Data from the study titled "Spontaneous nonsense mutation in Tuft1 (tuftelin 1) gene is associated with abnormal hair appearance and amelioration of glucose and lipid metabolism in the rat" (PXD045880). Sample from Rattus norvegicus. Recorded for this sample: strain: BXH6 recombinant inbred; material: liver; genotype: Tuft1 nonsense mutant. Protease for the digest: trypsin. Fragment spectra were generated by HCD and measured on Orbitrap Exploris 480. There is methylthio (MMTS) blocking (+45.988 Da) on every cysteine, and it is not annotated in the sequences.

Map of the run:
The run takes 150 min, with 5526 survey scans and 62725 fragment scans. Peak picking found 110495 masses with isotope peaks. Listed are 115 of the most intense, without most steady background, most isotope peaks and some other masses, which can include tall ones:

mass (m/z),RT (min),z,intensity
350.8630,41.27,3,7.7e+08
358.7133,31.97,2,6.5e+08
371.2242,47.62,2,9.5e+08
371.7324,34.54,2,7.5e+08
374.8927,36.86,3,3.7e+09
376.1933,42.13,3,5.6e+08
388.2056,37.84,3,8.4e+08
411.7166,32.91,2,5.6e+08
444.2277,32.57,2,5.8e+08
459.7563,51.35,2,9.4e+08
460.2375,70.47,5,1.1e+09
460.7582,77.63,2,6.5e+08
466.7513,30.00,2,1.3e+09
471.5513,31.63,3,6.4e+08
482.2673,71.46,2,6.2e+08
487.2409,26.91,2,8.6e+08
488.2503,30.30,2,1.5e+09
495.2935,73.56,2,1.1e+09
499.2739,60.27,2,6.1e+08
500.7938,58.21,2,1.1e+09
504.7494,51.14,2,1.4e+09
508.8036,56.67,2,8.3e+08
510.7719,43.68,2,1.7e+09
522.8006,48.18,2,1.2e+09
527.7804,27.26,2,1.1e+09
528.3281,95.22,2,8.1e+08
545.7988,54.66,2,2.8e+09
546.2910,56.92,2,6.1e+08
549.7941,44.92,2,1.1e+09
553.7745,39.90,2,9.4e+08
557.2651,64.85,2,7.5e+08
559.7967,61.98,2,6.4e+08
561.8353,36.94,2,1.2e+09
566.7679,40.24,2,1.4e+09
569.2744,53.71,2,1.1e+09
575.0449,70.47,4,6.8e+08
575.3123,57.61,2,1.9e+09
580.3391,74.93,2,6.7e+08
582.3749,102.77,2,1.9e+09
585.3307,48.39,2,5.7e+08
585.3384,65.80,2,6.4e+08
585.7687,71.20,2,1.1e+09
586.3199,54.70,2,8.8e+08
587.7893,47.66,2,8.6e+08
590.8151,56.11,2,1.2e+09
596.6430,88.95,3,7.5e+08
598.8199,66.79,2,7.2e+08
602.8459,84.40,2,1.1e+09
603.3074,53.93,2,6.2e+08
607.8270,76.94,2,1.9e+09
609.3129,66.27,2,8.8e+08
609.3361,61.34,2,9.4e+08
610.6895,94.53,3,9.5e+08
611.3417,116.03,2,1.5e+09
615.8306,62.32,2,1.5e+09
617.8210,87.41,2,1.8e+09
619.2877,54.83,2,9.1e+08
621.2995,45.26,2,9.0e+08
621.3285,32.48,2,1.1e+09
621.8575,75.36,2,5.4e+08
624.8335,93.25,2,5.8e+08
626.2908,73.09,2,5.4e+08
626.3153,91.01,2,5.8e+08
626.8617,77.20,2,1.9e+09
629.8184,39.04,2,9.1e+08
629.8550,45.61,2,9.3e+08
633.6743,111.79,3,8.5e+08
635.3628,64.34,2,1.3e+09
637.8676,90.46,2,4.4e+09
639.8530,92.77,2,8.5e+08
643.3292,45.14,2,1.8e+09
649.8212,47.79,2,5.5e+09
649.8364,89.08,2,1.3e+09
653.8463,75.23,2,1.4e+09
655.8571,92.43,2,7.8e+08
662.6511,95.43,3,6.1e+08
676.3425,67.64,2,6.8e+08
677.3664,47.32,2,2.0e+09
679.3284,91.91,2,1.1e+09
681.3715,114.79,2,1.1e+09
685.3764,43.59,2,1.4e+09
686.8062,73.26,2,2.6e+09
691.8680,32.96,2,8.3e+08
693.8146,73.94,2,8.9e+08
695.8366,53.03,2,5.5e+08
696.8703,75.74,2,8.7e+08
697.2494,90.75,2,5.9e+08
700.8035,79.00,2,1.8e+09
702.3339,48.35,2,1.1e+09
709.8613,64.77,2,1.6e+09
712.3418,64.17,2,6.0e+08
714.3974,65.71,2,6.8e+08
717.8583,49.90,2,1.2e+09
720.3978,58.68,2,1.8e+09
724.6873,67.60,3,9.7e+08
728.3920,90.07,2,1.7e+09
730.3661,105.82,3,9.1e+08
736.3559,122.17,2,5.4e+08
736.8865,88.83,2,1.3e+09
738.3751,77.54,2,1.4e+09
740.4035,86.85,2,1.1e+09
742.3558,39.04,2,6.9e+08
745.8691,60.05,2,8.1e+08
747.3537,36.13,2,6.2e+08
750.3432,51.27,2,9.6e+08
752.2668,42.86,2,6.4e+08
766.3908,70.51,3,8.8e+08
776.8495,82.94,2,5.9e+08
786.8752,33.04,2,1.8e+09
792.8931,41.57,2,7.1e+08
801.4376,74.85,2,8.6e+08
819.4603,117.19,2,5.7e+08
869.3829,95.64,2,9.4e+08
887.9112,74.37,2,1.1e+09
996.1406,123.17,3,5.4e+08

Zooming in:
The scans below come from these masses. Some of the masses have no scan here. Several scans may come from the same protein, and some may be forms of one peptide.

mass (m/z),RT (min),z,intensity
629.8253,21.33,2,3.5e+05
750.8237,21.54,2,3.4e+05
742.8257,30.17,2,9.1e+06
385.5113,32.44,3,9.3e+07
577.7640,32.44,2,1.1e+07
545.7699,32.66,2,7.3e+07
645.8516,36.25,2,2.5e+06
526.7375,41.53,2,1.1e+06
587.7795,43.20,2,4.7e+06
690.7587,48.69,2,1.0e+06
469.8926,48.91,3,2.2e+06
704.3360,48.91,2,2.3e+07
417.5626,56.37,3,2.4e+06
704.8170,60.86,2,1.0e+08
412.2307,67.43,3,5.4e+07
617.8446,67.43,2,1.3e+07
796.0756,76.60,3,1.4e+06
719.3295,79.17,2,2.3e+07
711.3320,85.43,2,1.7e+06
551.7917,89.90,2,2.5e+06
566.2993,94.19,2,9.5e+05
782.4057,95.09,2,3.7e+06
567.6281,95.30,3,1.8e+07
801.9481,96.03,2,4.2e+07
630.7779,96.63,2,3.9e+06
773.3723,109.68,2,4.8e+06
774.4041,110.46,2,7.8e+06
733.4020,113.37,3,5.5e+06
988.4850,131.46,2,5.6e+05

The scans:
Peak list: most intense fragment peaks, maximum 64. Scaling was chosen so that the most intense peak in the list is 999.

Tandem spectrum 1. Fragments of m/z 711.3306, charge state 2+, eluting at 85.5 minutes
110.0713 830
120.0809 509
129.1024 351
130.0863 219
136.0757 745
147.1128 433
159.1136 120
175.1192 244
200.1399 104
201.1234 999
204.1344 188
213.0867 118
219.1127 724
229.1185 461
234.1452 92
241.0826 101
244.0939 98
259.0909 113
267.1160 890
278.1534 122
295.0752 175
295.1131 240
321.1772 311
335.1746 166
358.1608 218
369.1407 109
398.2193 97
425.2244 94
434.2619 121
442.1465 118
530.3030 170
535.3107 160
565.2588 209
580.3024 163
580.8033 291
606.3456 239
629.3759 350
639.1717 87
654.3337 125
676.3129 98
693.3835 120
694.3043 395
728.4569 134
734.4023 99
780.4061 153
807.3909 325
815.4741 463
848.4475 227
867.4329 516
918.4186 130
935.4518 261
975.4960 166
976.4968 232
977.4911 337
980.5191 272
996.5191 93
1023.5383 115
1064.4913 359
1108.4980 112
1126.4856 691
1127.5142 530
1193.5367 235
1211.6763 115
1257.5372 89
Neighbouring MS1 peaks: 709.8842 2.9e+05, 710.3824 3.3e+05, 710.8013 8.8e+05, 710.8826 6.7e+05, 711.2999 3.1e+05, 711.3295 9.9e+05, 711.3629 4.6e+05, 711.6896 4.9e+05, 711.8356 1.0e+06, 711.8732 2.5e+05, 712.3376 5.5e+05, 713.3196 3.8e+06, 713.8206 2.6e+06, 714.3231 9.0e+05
Ions assigned: y1-H2O = 129.1024, y1-NH3 = 130.0863, y1 = 147.1128, a2 = 201.1234, y2 = 204.1344, b2 = 229.1185, y3 = 335.1746, b3 = 358.1608, y6 = 694.3043, y7 = 807.3909, y8-NH3 = 918.4186, y8 = 935.4518, y9 = 1064.4913, y10 = 1193.5367, b11-H2O = 1257.5372
Best candidate: DLEEQIETEMGK, 99%

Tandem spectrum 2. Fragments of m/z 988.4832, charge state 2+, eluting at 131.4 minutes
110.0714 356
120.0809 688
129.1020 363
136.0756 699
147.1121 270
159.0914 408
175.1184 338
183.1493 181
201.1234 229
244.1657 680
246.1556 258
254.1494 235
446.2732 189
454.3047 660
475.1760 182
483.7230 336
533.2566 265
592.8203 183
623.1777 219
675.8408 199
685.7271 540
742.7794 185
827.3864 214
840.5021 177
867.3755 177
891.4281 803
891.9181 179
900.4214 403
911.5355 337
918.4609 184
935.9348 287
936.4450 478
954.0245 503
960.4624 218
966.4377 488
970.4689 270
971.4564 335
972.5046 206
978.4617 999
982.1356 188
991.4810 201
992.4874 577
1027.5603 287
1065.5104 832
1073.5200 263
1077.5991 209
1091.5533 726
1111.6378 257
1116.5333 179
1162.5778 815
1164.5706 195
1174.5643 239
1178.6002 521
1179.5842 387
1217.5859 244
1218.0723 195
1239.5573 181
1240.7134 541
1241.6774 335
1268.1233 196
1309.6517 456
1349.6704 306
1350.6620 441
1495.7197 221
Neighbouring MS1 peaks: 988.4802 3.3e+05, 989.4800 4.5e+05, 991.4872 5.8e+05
Ions assigned: y1-H2O = 129.1020, y1 = 147.1121, y2 = 244.1657, y4 = 454.3047, b6 = 623.1777, y8 = 840.5021, y9 = 911.5355, y11 = 1111.6378, y12 = 1240.7134
Best candidate: GTDECAIESIAMAAIPIPK, 90%

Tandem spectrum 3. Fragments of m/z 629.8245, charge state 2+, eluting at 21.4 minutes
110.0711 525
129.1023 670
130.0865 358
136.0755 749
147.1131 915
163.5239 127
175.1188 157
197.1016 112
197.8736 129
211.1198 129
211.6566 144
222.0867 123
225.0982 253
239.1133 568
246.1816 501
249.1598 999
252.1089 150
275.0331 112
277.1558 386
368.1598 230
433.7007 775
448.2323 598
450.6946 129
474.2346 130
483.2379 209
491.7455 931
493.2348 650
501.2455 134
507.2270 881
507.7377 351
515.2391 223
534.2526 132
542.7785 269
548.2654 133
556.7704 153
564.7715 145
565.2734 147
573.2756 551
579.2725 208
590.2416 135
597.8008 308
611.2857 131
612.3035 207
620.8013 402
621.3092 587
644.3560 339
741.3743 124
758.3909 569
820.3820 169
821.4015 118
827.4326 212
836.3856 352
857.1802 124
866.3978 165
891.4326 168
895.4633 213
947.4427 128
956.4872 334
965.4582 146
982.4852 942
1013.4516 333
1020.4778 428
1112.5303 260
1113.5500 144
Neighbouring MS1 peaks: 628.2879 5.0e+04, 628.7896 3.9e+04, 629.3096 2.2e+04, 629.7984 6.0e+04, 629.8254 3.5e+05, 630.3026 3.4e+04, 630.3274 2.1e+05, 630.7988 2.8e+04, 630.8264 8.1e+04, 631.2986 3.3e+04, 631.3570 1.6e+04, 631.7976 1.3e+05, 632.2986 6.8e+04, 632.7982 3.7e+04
Ions assigned: imm. H = 110.0711, y1-H2O = 129.1023, y1-NH3 = 130.0865, imm. Y = 136.0755, y1 = 147.1131, internal-SH-CO = 197.1016, internal-SH = 225.0982, y2 = 246.1816, a2 = 249.1598, internal-HN = 252.1089, b2 = 277.1558, b6-NH3²⁺ = 368.1598, b7²⁺ = 433.7007, y7²⁺ = 448.2323, b4-H2O = 483.2379, y8²⁺ = 491.7455, b4 = 501.2455, b8²⁺ = 507.2270, b9²⁺ = 556.7704, y9-NH3²⁺ = 564.7715, y9-NH3²⁺ M+1 = 565.2734, y9²⁺ = 573.2756, parent-NH3²⁺ = 621.3092, y5 = 644.3560, y6-NH3 = 741.3743, y6 = 758.3909, b7 = 866.3978, y7 = 895.4633, y8-NH3 = 965.4582, y8 = 982.4852, b8 = 1013.4516, b9 = 1112.5303
Best candidate: LYSHNHNFVK, 99%

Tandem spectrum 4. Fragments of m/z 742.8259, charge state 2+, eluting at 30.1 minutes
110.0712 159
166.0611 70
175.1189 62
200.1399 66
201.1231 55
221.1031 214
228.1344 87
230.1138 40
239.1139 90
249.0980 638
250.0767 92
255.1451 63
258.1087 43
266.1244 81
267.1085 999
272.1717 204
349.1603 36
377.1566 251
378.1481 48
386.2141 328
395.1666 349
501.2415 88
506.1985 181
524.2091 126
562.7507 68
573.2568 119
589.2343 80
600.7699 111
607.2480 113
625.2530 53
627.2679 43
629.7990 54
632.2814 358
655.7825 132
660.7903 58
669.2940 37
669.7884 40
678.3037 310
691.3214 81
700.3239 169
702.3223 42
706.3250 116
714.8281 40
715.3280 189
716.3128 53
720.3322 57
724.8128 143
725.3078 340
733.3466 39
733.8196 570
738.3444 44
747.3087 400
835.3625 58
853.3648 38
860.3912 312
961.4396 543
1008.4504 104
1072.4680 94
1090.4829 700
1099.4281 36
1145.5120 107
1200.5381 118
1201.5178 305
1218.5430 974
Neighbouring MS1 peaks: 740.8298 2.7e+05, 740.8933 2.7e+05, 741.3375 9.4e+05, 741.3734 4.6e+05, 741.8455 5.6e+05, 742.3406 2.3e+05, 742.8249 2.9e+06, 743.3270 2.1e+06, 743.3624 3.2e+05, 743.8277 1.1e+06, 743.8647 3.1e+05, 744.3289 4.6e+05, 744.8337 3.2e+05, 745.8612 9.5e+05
Ions assigned: imm. H = 110.0712, y1 = 175.1189, internal-QE-CO = 230.1138, a2 = 239.1139, b2-H2O = 249.0980, y2-NH3 = 255.1451, internal-QE = 258.1087, internal-HQ = 266.1244, b2 = 267.1085, y2 = 272.1717, b3-H2O = 377.1566, y3 = 386.2141, b3 = 395.1666, y4 = 501.2415, b4-H2O = 506.1985, b4 = 524.2091, y10-H2O²⁺ = 600.7699, b10²⁺ = 607.2480, b5 = 625.2530, y5 = 632.2814, y11-H2O²⁺ = 669.2940, y11-NH3²⁺ = 669.7884, y11²⁺ = 678.3037, b6-H2O = 720.3322, parent-H2O²⁺ = 733.8196, b6 = 738.3444, y6 = 747.3087, b7-H2O = 835.3625, b7 = 853.3648, y7 = 860.3912, y8 = 961.4396, y9-H2O = 1072.4680, y9 = 1090.4829, b9 = 1099.4281, y10-H2O = 1200.5381, y10-NH3 = 1201.5178, y10 = 1218.5430
Best candidate: EHQETLDMDNPR, 99%

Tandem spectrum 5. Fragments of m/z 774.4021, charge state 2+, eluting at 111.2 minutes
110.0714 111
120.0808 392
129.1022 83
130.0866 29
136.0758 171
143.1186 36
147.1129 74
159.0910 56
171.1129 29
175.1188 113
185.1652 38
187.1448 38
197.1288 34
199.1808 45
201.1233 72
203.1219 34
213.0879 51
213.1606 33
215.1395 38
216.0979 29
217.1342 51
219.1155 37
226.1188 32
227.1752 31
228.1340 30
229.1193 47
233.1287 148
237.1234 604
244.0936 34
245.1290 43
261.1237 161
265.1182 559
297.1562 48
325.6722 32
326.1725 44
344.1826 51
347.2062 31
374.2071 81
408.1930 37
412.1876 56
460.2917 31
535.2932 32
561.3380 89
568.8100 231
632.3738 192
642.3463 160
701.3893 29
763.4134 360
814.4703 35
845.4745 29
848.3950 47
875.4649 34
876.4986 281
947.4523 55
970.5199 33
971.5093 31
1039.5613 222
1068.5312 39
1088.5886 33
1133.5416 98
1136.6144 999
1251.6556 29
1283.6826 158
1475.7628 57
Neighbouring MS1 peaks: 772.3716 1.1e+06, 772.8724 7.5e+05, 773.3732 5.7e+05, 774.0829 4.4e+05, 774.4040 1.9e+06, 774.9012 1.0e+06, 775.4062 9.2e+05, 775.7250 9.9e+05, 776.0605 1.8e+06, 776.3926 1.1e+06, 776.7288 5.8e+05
Ions assigned: imm. F = 120.0808, imm. Y = 136.0758, y1 = 175.1188, internal-TL-CO = 187.1448, internal-TL-H2O = 197.1288, internal-TL = 215.1395, internal-FP-CO = 217.1342, internal-PY-CO = 233.1287, a2 = 237.1234, internal-FP = 245.1290, internal-PY = 261.1237, b2 = 265.1182, y3 = 347.2062, internal-PYL = 374.2071, internal-YFP = 408.1930, b3 = 412.1876, y4 = 460.2917, y5 = 561.3380, y10²⁺ = 568.8100, y6 = 632.3738, y11²⁺ = 642.3463, y7 = 763.4134, y8 = 876.4986, y9 = 1039.5613, y10 = 1136.6144, y11 = 1283.6826
Best candidate: TYFPYLMATLTAR, 99%

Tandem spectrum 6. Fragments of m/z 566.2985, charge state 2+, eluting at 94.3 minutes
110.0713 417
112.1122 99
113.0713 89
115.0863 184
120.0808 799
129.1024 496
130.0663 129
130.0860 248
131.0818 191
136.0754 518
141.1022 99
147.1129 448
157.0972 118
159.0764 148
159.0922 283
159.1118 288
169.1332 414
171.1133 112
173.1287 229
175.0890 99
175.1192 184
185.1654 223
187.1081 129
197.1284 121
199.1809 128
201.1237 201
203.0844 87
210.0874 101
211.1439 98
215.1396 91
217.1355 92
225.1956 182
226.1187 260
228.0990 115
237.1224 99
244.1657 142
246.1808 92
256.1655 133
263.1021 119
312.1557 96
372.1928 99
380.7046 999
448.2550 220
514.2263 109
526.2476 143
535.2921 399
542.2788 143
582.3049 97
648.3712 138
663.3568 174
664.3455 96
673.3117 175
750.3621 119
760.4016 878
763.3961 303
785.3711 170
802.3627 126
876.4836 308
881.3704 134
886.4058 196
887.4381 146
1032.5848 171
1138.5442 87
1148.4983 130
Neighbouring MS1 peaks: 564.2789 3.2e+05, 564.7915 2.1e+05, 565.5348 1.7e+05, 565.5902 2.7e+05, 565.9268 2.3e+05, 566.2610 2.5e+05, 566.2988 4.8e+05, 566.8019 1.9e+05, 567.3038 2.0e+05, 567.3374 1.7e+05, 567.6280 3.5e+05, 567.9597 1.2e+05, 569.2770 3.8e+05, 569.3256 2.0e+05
Ions assigned: imm. F = 120.0808, y1-H2O = 129.1024, y1-NH3 = 130.0860, y1 = 147.1129, y2 = 246.1808, b3 = 372.1928, y7²⁺ = 380.7046, y4 = 448.2550, y5 = 535.2921, y6 = 663.3568, y7 = 760.4016, b8 = 886.4058
Best candidate: (-17.03)-QFLPQSAMVK, 99%

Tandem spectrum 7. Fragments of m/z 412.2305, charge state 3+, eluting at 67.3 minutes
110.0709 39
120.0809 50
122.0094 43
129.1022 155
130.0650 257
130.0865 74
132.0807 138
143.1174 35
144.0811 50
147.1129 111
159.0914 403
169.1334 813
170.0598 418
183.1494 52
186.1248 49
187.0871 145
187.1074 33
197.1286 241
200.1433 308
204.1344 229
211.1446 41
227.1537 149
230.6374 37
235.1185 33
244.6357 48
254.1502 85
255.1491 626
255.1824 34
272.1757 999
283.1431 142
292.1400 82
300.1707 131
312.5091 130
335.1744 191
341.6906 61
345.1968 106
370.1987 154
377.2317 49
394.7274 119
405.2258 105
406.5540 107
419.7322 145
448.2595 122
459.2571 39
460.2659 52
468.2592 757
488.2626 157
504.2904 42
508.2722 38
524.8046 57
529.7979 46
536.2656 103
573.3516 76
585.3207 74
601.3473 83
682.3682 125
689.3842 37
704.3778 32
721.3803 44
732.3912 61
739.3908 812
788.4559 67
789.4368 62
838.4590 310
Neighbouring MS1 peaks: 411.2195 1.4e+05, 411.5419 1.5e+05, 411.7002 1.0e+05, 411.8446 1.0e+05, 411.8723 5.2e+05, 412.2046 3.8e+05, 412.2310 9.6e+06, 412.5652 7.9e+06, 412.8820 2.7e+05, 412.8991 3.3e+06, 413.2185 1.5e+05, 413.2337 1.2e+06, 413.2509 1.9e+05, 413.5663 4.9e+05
Ions assigned: imm. H = 110.0709, y1-H2O = 129.1022, y1-NH3 = 130.0865, y1 = 147.1129, imm. W = 159.0914, internal-PV-CO = 169.1334, internal-LP-CO = 183.1494, y2-H2O = 186.1248, y2-NH3 = 187.1074, internal-PV = 197.1286, y2 = 204.1344, internal-LP = 211.1446, internal-PH = 235.1185, internal-PVG = 254.1502, a2 = 272.1757, internal-GPH = 292.1400, b2 = 300.1707, y9³⁺ = 312.5091, y3 = 335.1744, y6²⁺ = 341.6906, y7²⁺ = 370.1987, internal-GPHI = 405.2258, parent-NH3³⁺ = 406.5540, y8²⁺ = 419.7322, y4 = 448.2595, y9²⁺ = 468.2592, internal-PVGPH = 488.2626, y10²⁺ = 524.8046, internal-PHIMG = 536.2656, y5 = 585.3207, internal-PVGPHI = 601.3473, y6 = 682.3682, y7 = 739.3908, y8 = 838.4590
Best candidate: WLPVGPHIMGK, 99%

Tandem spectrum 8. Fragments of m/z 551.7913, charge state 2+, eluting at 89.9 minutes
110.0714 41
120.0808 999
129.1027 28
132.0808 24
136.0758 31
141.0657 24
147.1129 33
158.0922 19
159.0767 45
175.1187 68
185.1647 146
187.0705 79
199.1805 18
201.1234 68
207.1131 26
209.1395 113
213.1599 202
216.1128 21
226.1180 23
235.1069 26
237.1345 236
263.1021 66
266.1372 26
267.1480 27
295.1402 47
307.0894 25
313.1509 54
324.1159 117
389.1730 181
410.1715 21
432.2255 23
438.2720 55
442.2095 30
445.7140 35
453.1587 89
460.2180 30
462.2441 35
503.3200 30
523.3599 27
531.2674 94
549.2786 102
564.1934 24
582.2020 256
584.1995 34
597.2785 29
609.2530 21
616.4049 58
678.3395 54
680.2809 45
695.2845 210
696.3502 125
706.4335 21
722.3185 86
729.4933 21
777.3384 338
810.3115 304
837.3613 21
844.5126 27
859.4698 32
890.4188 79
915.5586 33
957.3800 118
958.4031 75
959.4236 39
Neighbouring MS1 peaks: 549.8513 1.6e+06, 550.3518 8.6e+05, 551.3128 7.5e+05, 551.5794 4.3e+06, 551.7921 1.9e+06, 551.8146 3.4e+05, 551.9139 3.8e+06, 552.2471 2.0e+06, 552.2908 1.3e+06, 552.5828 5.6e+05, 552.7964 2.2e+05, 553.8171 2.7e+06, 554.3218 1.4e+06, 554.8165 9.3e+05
Ions assigned: y1-NH3 = 158.0922, y1 = 175.1187, a2 = 185.1647, b2 = 213.1599, y2-NH3 = 307.0894, y2 = 324.1159, y6²⁺ = 389.1730, y7²⁺ = 445.7140, y5 = 680.2809, y6 = 777.3384, y7 = 890.4188
Best candidate: LVLPELNCR, 98%
Likely also present: HVPGASFFDIEECR (3+), giving b2 = 237.1345, y3 = 453.1587, b5 = 462.2441, b6 = 549.2786, y4 = 582.2020, y5 = 695.2845, b7 = 696.3502, y6 = 810.3115, y7 = 957.3800

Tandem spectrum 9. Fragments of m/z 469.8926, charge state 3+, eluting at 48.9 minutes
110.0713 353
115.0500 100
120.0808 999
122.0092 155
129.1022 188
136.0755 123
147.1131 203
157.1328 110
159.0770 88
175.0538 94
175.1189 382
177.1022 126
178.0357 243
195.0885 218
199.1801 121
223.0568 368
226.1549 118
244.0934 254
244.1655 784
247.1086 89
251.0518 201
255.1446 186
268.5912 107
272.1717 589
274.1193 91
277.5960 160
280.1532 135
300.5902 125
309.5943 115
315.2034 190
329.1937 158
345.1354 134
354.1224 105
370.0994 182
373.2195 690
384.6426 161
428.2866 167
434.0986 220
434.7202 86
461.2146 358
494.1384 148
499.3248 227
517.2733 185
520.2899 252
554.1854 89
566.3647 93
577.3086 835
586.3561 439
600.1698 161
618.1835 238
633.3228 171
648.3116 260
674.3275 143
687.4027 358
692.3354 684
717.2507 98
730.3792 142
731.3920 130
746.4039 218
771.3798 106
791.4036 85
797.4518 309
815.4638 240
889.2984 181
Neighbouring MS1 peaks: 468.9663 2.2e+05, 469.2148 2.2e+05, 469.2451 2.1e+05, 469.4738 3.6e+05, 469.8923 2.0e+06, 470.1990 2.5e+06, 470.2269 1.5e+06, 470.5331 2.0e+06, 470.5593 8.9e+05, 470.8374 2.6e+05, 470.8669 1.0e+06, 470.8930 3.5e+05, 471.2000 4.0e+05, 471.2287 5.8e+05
Ions assigned: a1 = 122.0092, y1-H2O = 129.1022, y1 = 147.1131, a2 = 223.0568, y2-H2O = 226.1549, internal-GGE = 244.0934, y2 = 244.1655, b2 = 251.0518, y3 = 315.2034, y4 = 428.2866, b5 = 494.1384, y5 = 499.3248, y6 = 586.3561, y7 = 687.4027, y9-H2O = 797.4518, y9 = 815.4638
Best candidate: CTGGEVGATSALAPK, 99%
Likely also present: M(+15.99)CHPSVDGFTPR (3+), giving y1 = 175.1189, y2 = 272.1717, y3 = 373.2195, b3 = 434.0986, y4 = 520.2899, y5 = 577.3086, b5 = 618.1835, y6 = 692.3354, b6 = 717.2507, y7 = 791.4036, b8 = 889.2984

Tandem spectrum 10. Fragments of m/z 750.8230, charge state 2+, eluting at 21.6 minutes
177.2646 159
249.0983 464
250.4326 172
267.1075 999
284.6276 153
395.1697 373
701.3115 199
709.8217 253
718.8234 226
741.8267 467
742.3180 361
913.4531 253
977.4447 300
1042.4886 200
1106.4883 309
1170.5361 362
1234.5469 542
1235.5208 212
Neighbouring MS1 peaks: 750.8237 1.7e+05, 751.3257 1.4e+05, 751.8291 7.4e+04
Against scan 4, the neutral mass is about 15.99 Da heavier. Shared peaks include scan 4's b2 and b3. Moved by the same mass: scan 4's y8 to 977.4447, y9 to 1106.4883, y10 to 1234.5469.
Ions assigned: b2-H2O = 249.0983, b2 = 267.1075, b3 = 395.1697, parent-H2O²⁺ = 741.8267, parent-NH3²⁺ = 742.3180, y8 = 977.4447, y9-CH4SO = 1042.4886, y9 = 1106.4883, y10 = 1234.5469
Best candidate: EHQETLDM(+15.99)DNPR, 90%

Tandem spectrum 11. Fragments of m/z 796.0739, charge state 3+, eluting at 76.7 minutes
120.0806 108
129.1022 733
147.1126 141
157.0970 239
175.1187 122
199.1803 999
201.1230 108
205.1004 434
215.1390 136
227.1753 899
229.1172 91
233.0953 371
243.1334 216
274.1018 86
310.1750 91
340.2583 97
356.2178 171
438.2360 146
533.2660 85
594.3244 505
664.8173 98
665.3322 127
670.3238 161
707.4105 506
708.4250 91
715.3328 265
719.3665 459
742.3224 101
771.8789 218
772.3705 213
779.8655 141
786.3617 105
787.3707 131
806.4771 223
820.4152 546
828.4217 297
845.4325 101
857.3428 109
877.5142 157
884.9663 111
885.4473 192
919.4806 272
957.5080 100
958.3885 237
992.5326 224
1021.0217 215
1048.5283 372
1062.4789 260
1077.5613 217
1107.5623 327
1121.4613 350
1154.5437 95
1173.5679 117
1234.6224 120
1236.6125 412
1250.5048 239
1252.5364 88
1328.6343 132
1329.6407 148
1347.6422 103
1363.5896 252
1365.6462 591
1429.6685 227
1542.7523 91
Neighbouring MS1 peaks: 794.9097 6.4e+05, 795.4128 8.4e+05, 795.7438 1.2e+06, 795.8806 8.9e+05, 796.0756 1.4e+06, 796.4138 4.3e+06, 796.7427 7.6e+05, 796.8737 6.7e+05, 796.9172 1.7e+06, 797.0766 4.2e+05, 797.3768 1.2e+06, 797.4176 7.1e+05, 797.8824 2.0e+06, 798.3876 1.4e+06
Ions assigned: y1 = 175.1187, a2 = 205.1004, b2 = 233.0953, internal-LLI = 340.2583, y4 = 533.2660, y11²⁺ = 664.8173, y5 = 670.3238, y12²⁺ = 715.3328, y13²⁺ = 771.8789, y14²⁺ = 828.4217, y15²⁺ = 884.9663, y18²⁺ = 1021.0217, y19²⁺ = 1077.5613, y9 = 1154.5437, y11 = 1328.6343, y11 M+1 = 1329.6407, y12 = 1429.6685, y13 = 1542.7523
Best candidate: TMLGSQLLITSSQDQLHQETR, 99%

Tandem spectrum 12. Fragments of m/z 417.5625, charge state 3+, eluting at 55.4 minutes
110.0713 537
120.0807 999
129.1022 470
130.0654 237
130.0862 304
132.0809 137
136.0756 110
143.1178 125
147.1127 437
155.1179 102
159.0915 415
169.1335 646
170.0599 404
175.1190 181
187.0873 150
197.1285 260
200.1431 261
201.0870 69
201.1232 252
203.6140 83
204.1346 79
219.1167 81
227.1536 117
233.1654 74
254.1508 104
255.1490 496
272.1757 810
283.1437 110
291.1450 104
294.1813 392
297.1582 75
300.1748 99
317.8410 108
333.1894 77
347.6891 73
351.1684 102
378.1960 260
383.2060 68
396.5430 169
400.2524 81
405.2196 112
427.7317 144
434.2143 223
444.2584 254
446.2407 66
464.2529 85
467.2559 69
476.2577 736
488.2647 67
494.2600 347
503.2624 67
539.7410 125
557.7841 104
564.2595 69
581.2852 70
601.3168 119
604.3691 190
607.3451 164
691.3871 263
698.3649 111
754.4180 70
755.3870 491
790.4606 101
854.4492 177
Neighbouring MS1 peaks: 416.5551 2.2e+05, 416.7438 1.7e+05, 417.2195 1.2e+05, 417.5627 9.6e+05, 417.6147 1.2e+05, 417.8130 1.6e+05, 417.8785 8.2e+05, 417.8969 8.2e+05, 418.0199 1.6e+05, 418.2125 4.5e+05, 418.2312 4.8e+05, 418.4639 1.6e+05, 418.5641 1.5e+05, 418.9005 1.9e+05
Compared with scan 7, the neutral mass is about 16.00 Da heavier. Recurring here: that scan's b2, y1 and y2. Moved by the same mass: scan 7's y3 to 351.1684, y4 to 464.2529, y5 to 601.3168, y6 to 698.3649, y7 to 755.3870.
Ions assigned: imm. H = 110.0713, y1-H2O = 129.1022, y1-NH3 = 130.0862, y1 = 147.1127, imm. W = 159.0915, y2 = 204.1346, internal-PVG = 254.1508, a2 = 272.1757, b2 = 300.1748, y9³⁺ = 317.8410, y3 = 351.1684, y7²⁺ = 378.1960, y4-CH4SO = 400.2524, y8²⁺ = 427.7317, y9-CH4SO²⁺ = 444.2584, y4-H2O = 446.2407, y4 = 464.2529, y9²⁺ = 476.2577, internal-PVGPH = 488.2647, y5 = 601.3168, y7-CH4SO = 691.3871, y6 = 698.3649, y7 = 755.3870, y8-CH4SO = 790.4606, y8 = 854.4492
Best candidate: WLPVGPHIM(+15.99)GK, 99%

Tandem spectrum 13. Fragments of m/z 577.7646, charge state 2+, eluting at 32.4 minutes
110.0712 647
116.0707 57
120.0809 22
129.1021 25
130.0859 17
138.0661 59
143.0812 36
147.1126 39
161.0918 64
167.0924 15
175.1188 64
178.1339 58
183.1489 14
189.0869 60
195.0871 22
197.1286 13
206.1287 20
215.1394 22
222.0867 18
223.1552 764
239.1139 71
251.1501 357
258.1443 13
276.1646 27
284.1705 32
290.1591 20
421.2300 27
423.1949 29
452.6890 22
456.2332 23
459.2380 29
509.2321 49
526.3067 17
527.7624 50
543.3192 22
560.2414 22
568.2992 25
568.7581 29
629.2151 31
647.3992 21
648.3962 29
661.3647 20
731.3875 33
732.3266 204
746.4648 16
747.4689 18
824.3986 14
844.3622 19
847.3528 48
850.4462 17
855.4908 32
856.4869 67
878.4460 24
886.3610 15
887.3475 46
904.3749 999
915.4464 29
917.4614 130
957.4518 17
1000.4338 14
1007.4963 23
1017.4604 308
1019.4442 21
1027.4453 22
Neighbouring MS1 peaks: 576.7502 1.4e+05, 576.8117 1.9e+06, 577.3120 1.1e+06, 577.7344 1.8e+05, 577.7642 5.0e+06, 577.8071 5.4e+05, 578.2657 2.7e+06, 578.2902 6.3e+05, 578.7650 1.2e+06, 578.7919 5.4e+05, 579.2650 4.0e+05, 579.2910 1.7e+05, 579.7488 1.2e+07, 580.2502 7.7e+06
Ions assigned: imm. H = 110.0712, y1 = 175.1188, internal-LT-H2O = 197.1286, internal-LT = 215.1394, a2 = 223.1552, b2 = 251.1501, y2 = 276.1646, b3-H2O = 290.1591, b4 = 423.1949, y8²⁺ = 452.6890, y9²⁺ = 509.2321, y4 = 526.3067, parent-H2O²⁺ = 568.7581, b6 = 629.2151, y6 = 732.3266, y7 = 847.3528, y8-H2O = 886.3610, y8-NH3 = 887.3475, y8 = 904.3749, y9-NH3 = 1000.4338, y9 = 1017.4604
Best candidate: HIGDGCHLTR, 99%

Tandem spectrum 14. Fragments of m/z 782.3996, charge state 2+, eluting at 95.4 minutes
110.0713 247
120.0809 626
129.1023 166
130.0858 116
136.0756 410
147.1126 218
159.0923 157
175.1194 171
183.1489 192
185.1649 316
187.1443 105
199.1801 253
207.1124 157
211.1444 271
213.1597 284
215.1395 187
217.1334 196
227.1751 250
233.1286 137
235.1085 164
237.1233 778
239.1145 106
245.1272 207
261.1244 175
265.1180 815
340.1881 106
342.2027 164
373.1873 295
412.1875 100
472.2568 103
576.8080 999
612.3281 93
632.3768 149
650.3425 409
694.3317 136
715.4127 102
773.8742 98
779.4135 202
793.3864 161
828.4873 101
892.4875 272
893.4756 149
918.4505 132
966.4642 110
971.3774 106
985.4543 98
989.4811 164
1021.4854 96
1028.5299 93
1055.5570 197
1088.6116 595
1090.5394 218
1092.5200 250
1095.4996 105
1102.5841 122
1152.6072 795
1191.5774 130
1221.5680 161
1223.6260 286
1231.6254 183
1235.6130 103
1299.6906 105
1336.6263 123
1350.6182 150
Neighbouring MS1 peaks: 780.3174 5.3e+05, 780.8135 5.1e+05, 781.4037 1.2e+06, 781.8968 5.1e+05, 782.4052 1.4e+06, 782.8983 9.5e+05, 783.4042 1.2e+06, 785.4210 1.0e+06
Compared with scan 5, this peptide measures about 15.99 Da heavier. The peaks in common include scan 5's b2, b3, y1 and y6. Shifted by that mass, divided by the ion's charge: that scan's y7 to 779.4135, y8 to 892.4875, y9 to 1055.5570, y10 to 1152.6072, y10²⁺ to 576.8080.
Ions assigned: imm. F = 120.0809, imm. Y = 136.0756, y1 = 175.1194, internal-TL-CO = 187.1443, internal-TL = 215.1395, internal-FP-CO = 217.1334, internal-PY-CO = 233.1286, a2 = 237.1233, internal-FP = 245.1272, internal-PY = 261.1244, b2 = 265.1180, b3 = 412.1875, y10²⁺ = 576.8080, y6 = 632.3768, y11²⁺ = 650.3425, y7-CH4SO = 715.4127, parent-NH3²⁺ = 773.8742, y7 = 779.4135, y8 = 892.4875, b8-H2O = 985.4543, y9 = 1055.5570, y10-CH4SO = 1088.6116, y10 = 1152.6072, y11 = 1299.6906
Best candidate: TYFPYLM(+15.99)ATLTAR, 99%

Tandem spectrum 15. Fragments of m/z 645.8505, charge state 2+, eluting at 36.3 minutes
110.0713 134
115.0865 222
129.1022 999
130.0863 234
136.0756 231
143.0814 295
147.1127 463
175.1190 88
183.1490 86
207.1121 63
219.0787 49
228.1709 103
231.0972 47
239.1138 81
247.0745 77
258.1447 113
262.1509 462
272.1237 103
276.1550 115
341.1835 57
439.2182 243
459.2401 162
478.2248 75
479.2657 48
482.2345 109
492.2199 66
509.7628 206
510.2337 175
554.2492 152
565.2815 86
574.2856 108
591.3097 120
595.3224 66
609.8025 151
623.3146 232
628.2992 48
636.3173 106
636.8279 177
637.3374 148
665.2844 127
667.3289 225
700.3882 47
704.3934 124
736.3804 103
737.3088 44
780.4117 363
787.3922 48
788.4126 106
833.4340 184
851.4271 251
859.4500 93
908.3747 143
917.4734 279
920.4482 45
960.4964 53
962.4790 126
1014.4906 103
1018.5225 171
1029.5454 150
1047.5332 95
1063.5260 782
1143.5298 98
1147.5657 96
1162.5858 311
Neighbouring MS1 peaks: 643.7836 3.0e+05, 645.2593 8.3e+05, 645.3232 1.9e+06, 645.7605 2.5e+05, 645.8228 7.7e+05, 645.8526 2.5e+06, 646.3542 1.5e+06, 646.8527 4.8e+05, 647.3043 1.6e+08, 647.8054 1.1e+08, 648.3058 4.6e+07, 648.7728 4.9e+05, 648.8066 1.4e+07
Ions assigned: y1 = 175.1190, b2 = 228.1709, y2 = 262.1509, y4 = 478.2248, y5-NH3 = 574.2856, y5 = 591.3097, parent-NH3²⁺ = 637.3374, b6 = 700.3882, y6 = 704.3934, y7 = 833.4340, y8 = 962.4790, b9 = 1029.5454, y9 = 1063.5260, y10 = 1162.5858
Best candidate: KVTEELLTDSR, 99%
Likely also present: AAETHLIDYEK (2+), giving b2 = 143.0814, y1 = 147.1127, b3 = 272.1237, y2 = 276.1550, y3 = 439.2182, b5 = 510.2337, y4 = 554.2492, b6 = 623.3146, y5 = 667.3289, y6 = 780.4117, b8 = 851.4271, y7 = 917.4734, b9 = 1014.4906, y8 = 1018.5225, b10 = 1143.5298, y9 = 1147.5657

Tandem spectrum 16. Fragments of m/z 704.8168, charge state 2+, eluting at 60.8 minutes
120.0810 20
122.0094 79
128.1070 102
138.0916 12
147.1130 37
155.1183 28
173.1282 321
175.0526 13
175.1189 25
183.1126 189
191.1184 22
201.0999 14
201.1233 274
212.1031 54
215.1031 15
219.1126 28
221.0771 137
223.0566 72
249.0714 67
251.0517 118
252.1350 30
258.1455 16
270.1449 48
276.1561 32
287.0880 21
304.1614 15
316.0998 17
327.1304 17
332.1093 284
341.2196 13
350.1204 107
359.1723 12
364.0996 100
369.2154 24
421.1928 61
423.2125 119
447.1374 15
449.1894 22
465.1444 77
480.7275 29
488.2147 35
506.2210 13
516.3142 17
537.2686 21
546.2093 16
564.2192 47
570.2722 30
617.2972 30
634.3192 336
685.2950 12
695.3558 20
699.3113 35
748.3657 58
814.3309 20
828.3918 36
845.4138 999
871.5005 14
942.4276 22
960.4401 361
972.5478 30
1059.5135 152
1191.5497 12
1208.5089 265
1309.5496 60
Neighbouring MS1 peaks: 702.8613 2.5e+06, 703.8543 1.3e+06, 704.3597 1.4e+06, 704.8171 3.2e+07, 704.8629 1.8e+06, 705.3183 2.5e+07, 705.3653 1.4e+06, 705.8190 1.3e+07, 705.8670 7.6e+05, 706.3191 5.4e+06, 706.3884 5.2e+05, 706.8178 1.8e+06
Ions assigned: imm. F = 120.0810, y1 = 147.1130, a2 = 173.1282, b2-H2O = 183.1126, b2 = 201.1233, internal-PN = 212.1031, internal-VD = 215.1031, internal-CV-CO = 221.0771, internal-TC-CO = 223.0566, internal-CV = 249.0714, internal-TC = 251.0517, y2-H2O = 258.1455, y2 = 276.1561, internal-DPN = 327.1304, b3-H2O = 332.1093, b3 = 350.1204, internal-PNF = 359.1723, internal-CVD = 364.0996, a4 = 421.1928, y7²⁺ = 423.2125, b4 = 449.1894, internal-TCVD = 465.1444, y8²⁺ = 480.7275, internal-PNFE = 488.2147, y4 = 537.2686, b5-H2O = 546.2093, b5 = 564.2192, internal-PNPNF = 570.2722, y5-NH3 = 617.2972, y5 = 634.3192, internal-PNPNFE = 699.3113, y6 = 748.3657, y7-NH3 = 828.3918, y7 = 845.4138, y8-H2O = 942.4276, y8 = 960.4401, y9 = 1059.5135, y10 = 1208.5089, y11 = 1309.5496
Best candidate: VTCVDPNPNFEK, 99%

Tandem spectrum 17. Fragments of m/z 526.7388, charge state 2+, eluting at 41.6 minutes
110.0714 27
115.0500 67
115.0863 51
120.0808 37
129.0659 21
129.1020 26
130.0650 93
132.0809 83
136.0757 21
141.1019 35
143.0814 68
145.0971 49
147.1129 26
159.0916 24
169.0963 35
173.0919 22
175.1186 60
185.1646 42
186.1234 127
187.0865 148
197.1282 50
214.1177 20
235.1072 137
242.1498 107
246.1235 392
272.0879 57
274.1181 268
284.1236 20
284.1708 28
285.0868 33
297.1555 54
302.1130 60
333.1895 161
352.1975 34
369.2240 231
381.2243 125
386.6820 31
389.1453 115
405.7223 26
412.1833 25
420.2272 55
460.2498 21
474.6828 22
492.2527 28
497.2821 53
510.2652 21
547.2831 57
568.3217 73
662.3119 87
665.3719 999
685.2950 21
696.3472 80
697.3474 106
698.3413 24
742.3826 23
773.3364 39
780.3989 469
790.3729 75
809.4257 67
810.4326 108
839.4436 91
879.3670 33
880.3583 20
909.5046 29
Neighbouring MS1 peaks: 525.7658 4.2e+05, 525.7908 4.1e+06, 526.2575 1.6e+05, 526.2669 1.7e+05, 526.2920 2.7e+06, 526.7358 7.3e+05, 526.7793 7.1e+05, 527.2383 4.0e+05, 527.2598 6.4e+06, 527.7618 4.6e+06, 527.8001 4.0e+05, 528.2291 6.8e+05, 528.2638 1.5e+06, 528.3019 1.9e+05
Ions assigned: imm. F = 120.0808, y1 = 175.1186, a2 = 235.1072, y7-H2O²⁺ = 386.6820, y4 = 460.2498, y5 = 547.2831, y6 = 662.3119, y7-NH3 = 773.3364, y7 = 790.3729
Best candidate: DFQDSGLDR, 90%

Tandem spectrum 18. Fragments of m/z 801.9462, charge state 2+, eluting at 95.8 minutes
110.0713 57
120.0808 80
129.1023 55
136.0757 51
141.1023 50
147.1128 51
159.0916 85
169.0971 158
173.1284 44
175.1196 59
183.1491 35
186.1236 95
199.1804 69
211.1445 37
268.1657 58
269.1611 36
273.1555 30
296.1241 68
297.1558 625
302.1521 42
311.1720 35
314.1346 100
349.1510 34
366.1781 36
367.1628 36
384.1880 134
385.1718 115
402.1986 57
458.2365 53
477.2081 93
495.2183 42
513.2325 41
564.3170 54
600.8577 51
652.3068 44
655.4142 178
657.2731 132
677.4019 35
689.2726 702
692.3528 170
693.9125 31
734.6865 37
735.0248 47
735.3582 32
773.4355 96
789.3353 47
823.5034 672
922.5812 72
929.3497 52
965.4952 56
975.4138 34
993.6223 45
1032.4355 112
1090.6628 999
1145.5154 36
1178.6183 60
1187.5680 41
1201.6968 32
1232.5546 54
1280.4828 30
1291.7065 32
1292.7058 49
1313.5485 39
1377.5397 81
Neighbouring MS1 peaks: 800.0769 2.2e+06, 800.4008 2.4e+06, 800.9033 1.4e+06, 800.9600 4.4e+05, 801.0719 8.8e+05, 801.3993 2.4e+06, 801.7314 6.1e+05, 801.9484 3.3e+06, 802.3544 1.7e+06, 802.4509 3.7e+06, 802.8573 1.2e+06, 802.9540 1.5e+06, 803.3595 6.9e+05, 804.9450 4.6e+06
Ions assigned: y1-H2O = 129.1023, y1 = 147.1128, internal-PAV = 268.1657, b3-H2O = 296.1241, internal-PAQ = 297.1558, b3 = 314.1346, b4-H2O = 367.1628, internal-SPAQ = 384.1880, b4 = 385.1718, b5-H2O = 495.2183, b5 = 513.2325, internal-PAQPAV = 564.3170, y6 = 655.4142, y14²⁺ = 693.9125, y8 = 823.5034, y9 = 922.5812, y11 = 1090.6628, y12-NH3 = 1201.6968
Best candidate: (+42.01)-SSPAQPAVPAPLANLK, 99%

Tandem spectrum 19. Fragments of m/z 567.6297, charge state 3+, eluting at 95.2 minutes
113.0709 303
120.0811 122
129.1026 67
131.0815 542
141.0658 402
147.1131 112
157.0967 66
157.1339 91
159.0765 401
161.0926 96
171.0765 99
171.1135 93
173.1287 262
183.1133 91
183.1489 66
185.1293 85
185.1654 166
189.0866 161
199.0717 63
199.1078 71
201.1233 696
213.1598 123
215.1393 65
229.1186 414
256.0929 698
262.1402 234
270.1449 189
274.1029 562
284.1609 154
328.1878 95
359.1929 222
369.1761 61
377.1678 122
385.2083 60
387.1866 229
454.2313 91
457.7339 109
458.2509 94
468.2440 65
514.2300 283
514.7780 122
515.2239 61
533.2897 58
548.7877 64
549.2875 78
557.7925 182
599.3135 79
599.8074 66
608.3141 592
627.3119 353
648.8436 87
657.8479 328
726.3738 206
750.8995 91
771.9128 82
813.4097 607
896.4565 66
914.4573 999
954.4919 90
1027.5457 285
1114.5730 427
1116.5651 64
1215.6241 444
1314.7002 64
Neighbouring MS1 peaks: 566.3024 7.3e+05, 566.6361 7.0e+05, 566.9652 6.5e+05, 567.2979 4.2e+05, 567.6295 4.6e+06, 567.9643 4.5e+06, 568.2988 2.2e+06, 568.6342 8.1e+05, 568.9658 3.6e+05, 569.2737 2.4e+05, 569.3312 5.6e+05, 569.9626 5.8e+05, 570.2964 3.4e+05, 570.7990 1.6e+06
Ions assigned: y1-H2O = 129.1026, a2 = 131.0815, b2-H2O = 141.0658, y1 = 147.1131, b2 = 159.0765, internal-VT-CO = 173.1287, internal-VT-H2O = 183.1133, internal-LV-CO = 185.1654, y3²⁺ = 189.0866, internal-VT = 201.1233, internal-LV = 213.1598, internal-LT = 215.1393, internal-DL = 229.1186, b3-H2O = 256.0929, y2 = 262.1402, b3 = 274.1029, internal-DLV = 328.1878, a4 = 359.1929, b4-H2O = 369.1761, y3 = 377.1678, b4 = 387.1866, y8²⁺ = 457.7339, b5-H2O = 468.2440, y4 = 514.2300, y10-H2O²⁺ = 548.7877, y10-H2O²⁺ M+1 = 549.2875, y10²⁺ = 557.7925, y11-H2O²⁺ = 599.3135, y11-NH3²⁺ = 599.8074, y11²⁺ = 608.3141, y5 = 627.3119, y12-H2O²⁺ = 648.8436, y12²⁺ = 657.8479, y6 = 726.3738, y14²⁺ = 771.9128, y7 = 813.4097, y8-H2O = 896.4565, y8 = 914.4573, y9 = 1027.5457, y10 = 1114.5730, y11 = 1215.6241, y12 = 1314.7002
Best candidate: GTDLVTSLTSVLHDDK, 99%

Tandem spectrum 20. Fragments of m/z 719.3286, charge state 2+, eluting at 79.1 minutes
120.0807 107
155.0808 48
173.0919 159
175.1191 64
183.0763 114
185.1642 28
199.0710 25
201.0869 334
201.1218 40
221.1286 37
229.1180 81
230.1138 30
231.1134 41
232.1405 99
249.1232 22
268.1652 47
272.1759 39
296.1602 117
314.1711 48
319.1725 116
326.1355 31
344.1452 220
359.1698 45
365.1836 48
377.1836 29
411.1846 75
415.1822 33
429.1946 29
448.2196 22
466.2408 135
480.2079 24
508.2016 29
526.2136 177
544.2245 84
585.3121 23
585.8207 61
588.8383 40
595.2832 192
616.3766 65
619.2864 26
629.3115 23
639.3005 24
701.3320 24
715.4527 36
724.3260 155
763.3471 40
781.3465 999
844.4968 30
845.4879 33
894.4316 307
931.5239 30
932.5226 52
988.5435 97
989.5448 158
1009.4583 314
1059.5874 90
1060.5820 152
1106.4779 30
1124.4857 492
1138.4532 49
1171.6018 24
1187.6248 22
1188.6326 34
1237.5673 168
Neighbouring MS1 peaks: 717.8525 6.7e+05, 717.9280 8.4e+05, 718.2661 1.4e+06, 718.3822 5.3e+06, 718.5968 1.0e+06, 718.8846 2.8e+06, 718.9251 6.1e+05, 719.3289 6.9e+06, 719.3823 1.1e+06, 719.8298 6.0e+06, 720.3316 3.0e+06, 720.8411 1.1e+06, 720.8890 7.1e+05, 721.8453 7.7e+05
Ions assigned: imm. F = 120.0807, a2 = 173.0919, y1 = 175.1191, b2-H2O = 183.0763, b2 = 201.0869, internal-LD-CO = 201.1218, internal-LD = 229.1180, y2 = 232.1405, b3-H2O = 296.1602, b3 = 314.1711, y3 = 319.1725, internal-LDD = 344.1452, b4-H2O = 411.1846, internal-ALDD = 415.1822, b4 = 429.1946, y4 = 466.2408, b5-H2O = 526.2136, b5 = 544.2245, y5 = 595.2832, y11²⁺ = 619.2864, b6-H2O = 639.3005, y6 = 724.3260, y7 = 781.3465, y8 = 894.4316, y9 = 1009.4583, y10-H2O = 1106.4779, y10 = 1124.4857, y11 = 1237.5673
Best candidate: EALDDLGEEFSGR, 99%

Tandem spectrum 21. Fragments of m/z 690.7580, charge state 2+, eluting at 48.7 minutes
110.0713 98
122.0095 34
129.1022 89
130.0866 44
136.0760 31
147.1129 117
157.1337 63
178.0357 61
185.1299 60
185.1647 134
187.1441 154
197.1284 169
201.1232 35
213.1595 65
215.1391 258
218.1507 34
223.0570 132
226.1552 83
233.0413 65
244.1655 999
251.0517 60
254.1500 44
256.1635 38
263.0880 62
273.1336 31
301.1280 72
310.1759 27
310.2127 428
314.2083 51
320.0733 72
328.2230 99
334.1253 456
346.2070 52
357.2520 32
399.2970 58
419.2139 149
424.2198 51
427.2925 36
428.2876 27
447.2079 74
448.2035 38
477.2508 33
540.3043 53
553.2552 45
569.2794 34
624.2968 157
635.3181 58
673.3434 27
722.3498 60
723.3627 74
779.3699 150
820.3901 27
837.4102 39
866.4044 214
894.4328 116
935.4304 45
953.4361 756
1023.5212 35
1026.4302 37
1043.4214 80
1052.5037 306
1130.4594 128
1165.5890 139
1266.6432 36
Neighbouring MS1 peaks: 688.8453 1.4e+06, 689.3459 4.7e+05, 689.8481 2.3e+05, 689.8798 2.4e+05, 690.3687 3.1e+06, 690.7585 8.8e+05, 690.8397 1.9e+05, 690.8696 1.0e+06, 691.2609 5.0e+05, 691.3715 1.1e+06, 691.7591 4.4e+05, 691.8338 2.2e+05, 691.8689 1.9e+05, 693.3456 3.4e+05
Ions assigned: a1 = 122.0095, y1-H2O = 129.1022, y1-NH3 = 130.0866, imm. Y = 136.0760, y1 = 147.1129, a2 = 223.0570, b2-H2O = 233.0413, b2 = 251.0517, y2 = 310.1759, b3-H2O = 320.0733, y7²⁺ = 419.2139, y3 = 424.2198, y4 = 553.2552, y5 = 624.2968, y6 = 723.3627, y7-NH3 = 820.3901, y7 = 837.4102, y8 = 894.4328, y9 = 1043.4214, y10 = 1130.4594
Best candidate: CTSCGNVAENYK, 99%

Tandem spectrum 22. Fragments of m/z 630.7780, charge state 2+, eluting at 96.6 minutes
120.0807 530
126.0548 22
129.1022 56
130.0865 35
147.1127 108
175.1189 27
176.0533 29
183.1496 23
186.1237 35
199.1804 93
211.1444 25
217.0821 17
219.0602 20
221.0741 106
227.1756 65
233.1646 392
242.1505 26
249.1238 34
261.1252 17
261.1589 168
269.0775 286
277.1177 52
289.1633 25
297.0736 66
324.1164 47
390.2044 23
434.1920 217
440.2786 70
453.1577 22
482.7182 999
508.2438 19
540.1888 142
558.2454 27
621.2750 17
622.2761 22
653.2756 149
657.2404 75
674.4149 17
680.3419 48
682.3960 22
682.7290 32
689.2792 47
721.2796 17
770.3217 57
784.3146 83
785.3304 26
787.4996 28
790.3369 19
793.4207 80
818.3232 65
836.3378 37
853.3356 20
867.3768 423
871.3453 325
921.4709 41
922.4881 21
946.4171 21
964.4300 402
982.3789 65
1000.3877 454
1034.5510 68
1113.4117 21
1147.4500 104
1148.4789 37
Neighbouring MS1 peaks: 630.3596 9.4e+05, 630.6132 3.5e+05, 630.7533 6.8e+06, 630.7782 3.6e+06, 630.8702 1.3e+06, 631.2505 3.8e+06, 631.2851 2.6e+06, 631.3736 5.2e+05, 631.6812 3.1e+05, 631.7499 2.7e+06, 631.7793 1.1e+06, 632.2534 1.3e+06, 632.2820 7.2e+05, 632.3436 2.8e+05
Ions assigned: imm. F = 120.0807, y1 = 175.1189, a2 = 233.1646, b2 = 261.1589, y2 = 324.1164, b3 = 390.2044, y3 = 453.1577, y4 = 540.1888, y5 = 653.2756, y6 = 784.3146, y7-H2O = 853.3356, y7 = 871.3453, y8-H2O = 982.3789, y8 = 1000.3877, y9 = 1147.4500
Best candidate: LFESMLSECR, 99%
Likely also present: FCPPLCTMEK (2+), giving y1 = 147.1127, b2 = 297.0736, y4 = 508.2438, y5 = 657.2404, y6 = 770.3217, y7 = 867.3768, y8 = 964.4300

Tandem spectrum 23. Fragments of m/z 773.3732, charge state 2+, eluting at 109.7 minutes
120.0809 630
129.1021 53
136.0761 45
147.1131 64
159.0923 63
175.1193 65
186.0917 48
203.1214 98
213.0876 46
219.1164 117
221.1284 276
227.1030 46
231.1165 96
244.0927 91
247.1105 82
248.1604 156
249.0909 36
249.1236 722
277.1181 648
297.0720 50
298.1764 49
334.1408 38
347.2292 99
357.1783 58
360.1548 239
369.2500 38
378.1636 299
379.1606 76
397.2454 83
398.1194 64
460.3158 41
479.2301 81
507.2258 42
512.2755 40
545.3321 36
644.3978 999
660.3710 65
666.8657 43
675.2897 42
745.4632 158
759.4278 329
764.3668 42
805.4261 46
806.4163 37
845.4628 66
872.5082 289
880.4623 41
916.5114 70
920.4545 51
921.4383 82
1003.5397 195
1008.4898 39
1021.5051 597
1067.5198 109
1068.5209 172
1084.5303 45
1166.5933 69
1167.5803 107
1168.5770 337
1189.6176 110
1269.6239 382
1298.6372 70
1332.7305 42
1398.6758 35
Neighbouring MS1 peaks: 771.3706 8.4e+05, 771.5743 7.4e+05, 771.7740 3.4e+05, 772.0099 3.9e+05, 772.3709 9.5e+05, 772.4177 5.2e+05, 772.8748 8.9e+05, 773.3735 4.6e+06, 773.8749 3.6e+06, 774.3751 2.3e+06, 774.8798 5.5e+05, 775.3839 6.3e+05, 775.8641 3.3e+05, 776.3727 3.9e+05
Ions assigned: imm. F = 120.0809, y1-H2O = 129.1021, y1 = 147.1131, internal-DP = 213.0876, y2 = 248.1604, a2 = 249.1236, b2 = 277.1181, internal-FC = 297.0720, internal-PSL = 298.1764, y3 = 347.2292, b3-H2O = 360.1548, b3 = 378.1636, internal-PSLV = 397.2454, internal-TFC = 398.1194, y4 = 460.3158, b4-H2O = 507.2258, y6 = 644.3978, y7 = 759.4278, parent-H2O²⁺ = 764.3668, y8 = 872.5082, y9 = 1021.5051, y10 = 1168.5770, y11 = 1269.6239, y12 = 1398.6758
Best candidate: FETFCLDPSLVTK, 99%
Likely also present: M(+15.99)VMVFDMEGLSLR (2+), giving y1 = 175.1193, b2 = 247.1105, y7 = 805.4261, y8 = 920.4545, y9 = 1067.5198, y10 = 1166.5933

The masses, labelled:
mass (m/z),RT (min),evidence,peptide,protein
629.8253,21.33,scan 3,LYSHNHNFVK,Ctsc
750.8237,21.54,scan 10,EHQETLDM(+15.99)DNPR,Cyp2c55
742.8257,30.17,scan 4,EHQETLDMDNPR,Cyp2c55
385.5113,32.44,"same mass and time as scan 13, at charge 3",HIGDGCHLTR,Tmt1b
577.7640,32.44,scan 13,HIGDGCHLTR,Tmt1b
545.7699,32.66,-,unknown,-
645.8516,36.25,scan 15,KVTEELLTDSR,Srp68
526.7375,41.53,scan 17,DFQDSGLDR,Tbcc
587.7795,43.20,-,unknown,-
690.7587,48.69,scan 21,CTSCGNVAENYK,Sirt5
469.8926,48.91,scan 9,CTGGEVGATSALAPK,Rpl12
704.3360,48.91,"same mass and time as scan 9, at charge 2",CTGGEVGATSALAPK,Rpl12
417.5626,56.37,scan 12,WLPVGPHIM(+15.99)GK,Tmt1b
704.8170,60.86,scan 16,VTCVDPNPNFEK,Tmt1b
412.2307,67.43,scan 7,WLPVGPHIMGK,Tmt1b
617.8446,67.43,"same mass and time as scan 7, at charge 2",WLPVGPHIMGK,Tmt1b
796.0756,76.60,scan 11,TMLGSQLLITSSQDQLHQETR,Stab2
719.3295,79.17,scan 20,EALDDLGEEFSGR,Cyp2c55
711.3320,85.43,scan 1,DLEEQIETEMGK,Ccdc22
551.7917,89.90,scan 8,LVLPELNCR,Ccdc22
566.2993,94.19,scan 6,(-17.03)-QFLPQSAMVK,Lipa
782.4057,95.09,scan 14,TYFPYLM(+15.99)ATLTAR,Tmt1b
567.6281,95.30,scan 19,GTDLVTSLTSVLHDDK,Cyp2c55
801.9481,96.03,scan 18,(+42.01)-SSPAQPAVPAPLANLK,Aldh1a1 (or a close relative)
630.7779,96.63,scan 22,LFESMLSECR,Srp68
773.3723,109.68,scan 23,FETFCLDPSLVTK,Srp68
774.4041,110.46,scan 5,TYFPYLMATLTAR,Tmt1b
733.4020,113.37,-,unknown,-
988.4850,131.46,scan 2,GTDECAIESIAMAAIPIPK,Ctsc

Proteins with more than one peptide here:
- Scans 1 and 8: 2 peptides of Coiled-coil domain-containing protein 22 (Ccdc22, P86182). These scans cover residues 169-177 and 586-597 of its 627 residues.
- Scans 2 and 3: 2 peptides of Dipeptidyl peptidase 1 (Ctsc, P80067). These scans cover residues 167-176 and 443-461 of its 462 residues.
- Scans 4, 10, 19 and 20: 3 peptides of Cytochrome P450 2C55 (Cyp2c55, P33273). These scans cover residues 85-97, 250-261 and 384-399 of its 490 residues.
- Scans 5, 7, 12, 13, 14 and 16: 4 peptides of Thiol S-methyltransferase TMT1B (Tmt1b, Q562C4). These scans cover residues 34-46, 94-105, 197-206 and 231-241 of its 244 residues.
- Scans 15, 22 and 23: 3 peptides of Signal recognition particle subunit SRP68 (Srp68, A0A8I6G2B2). These scans cover residues 179-189, 403-412 and 624-636 of its 693 residues.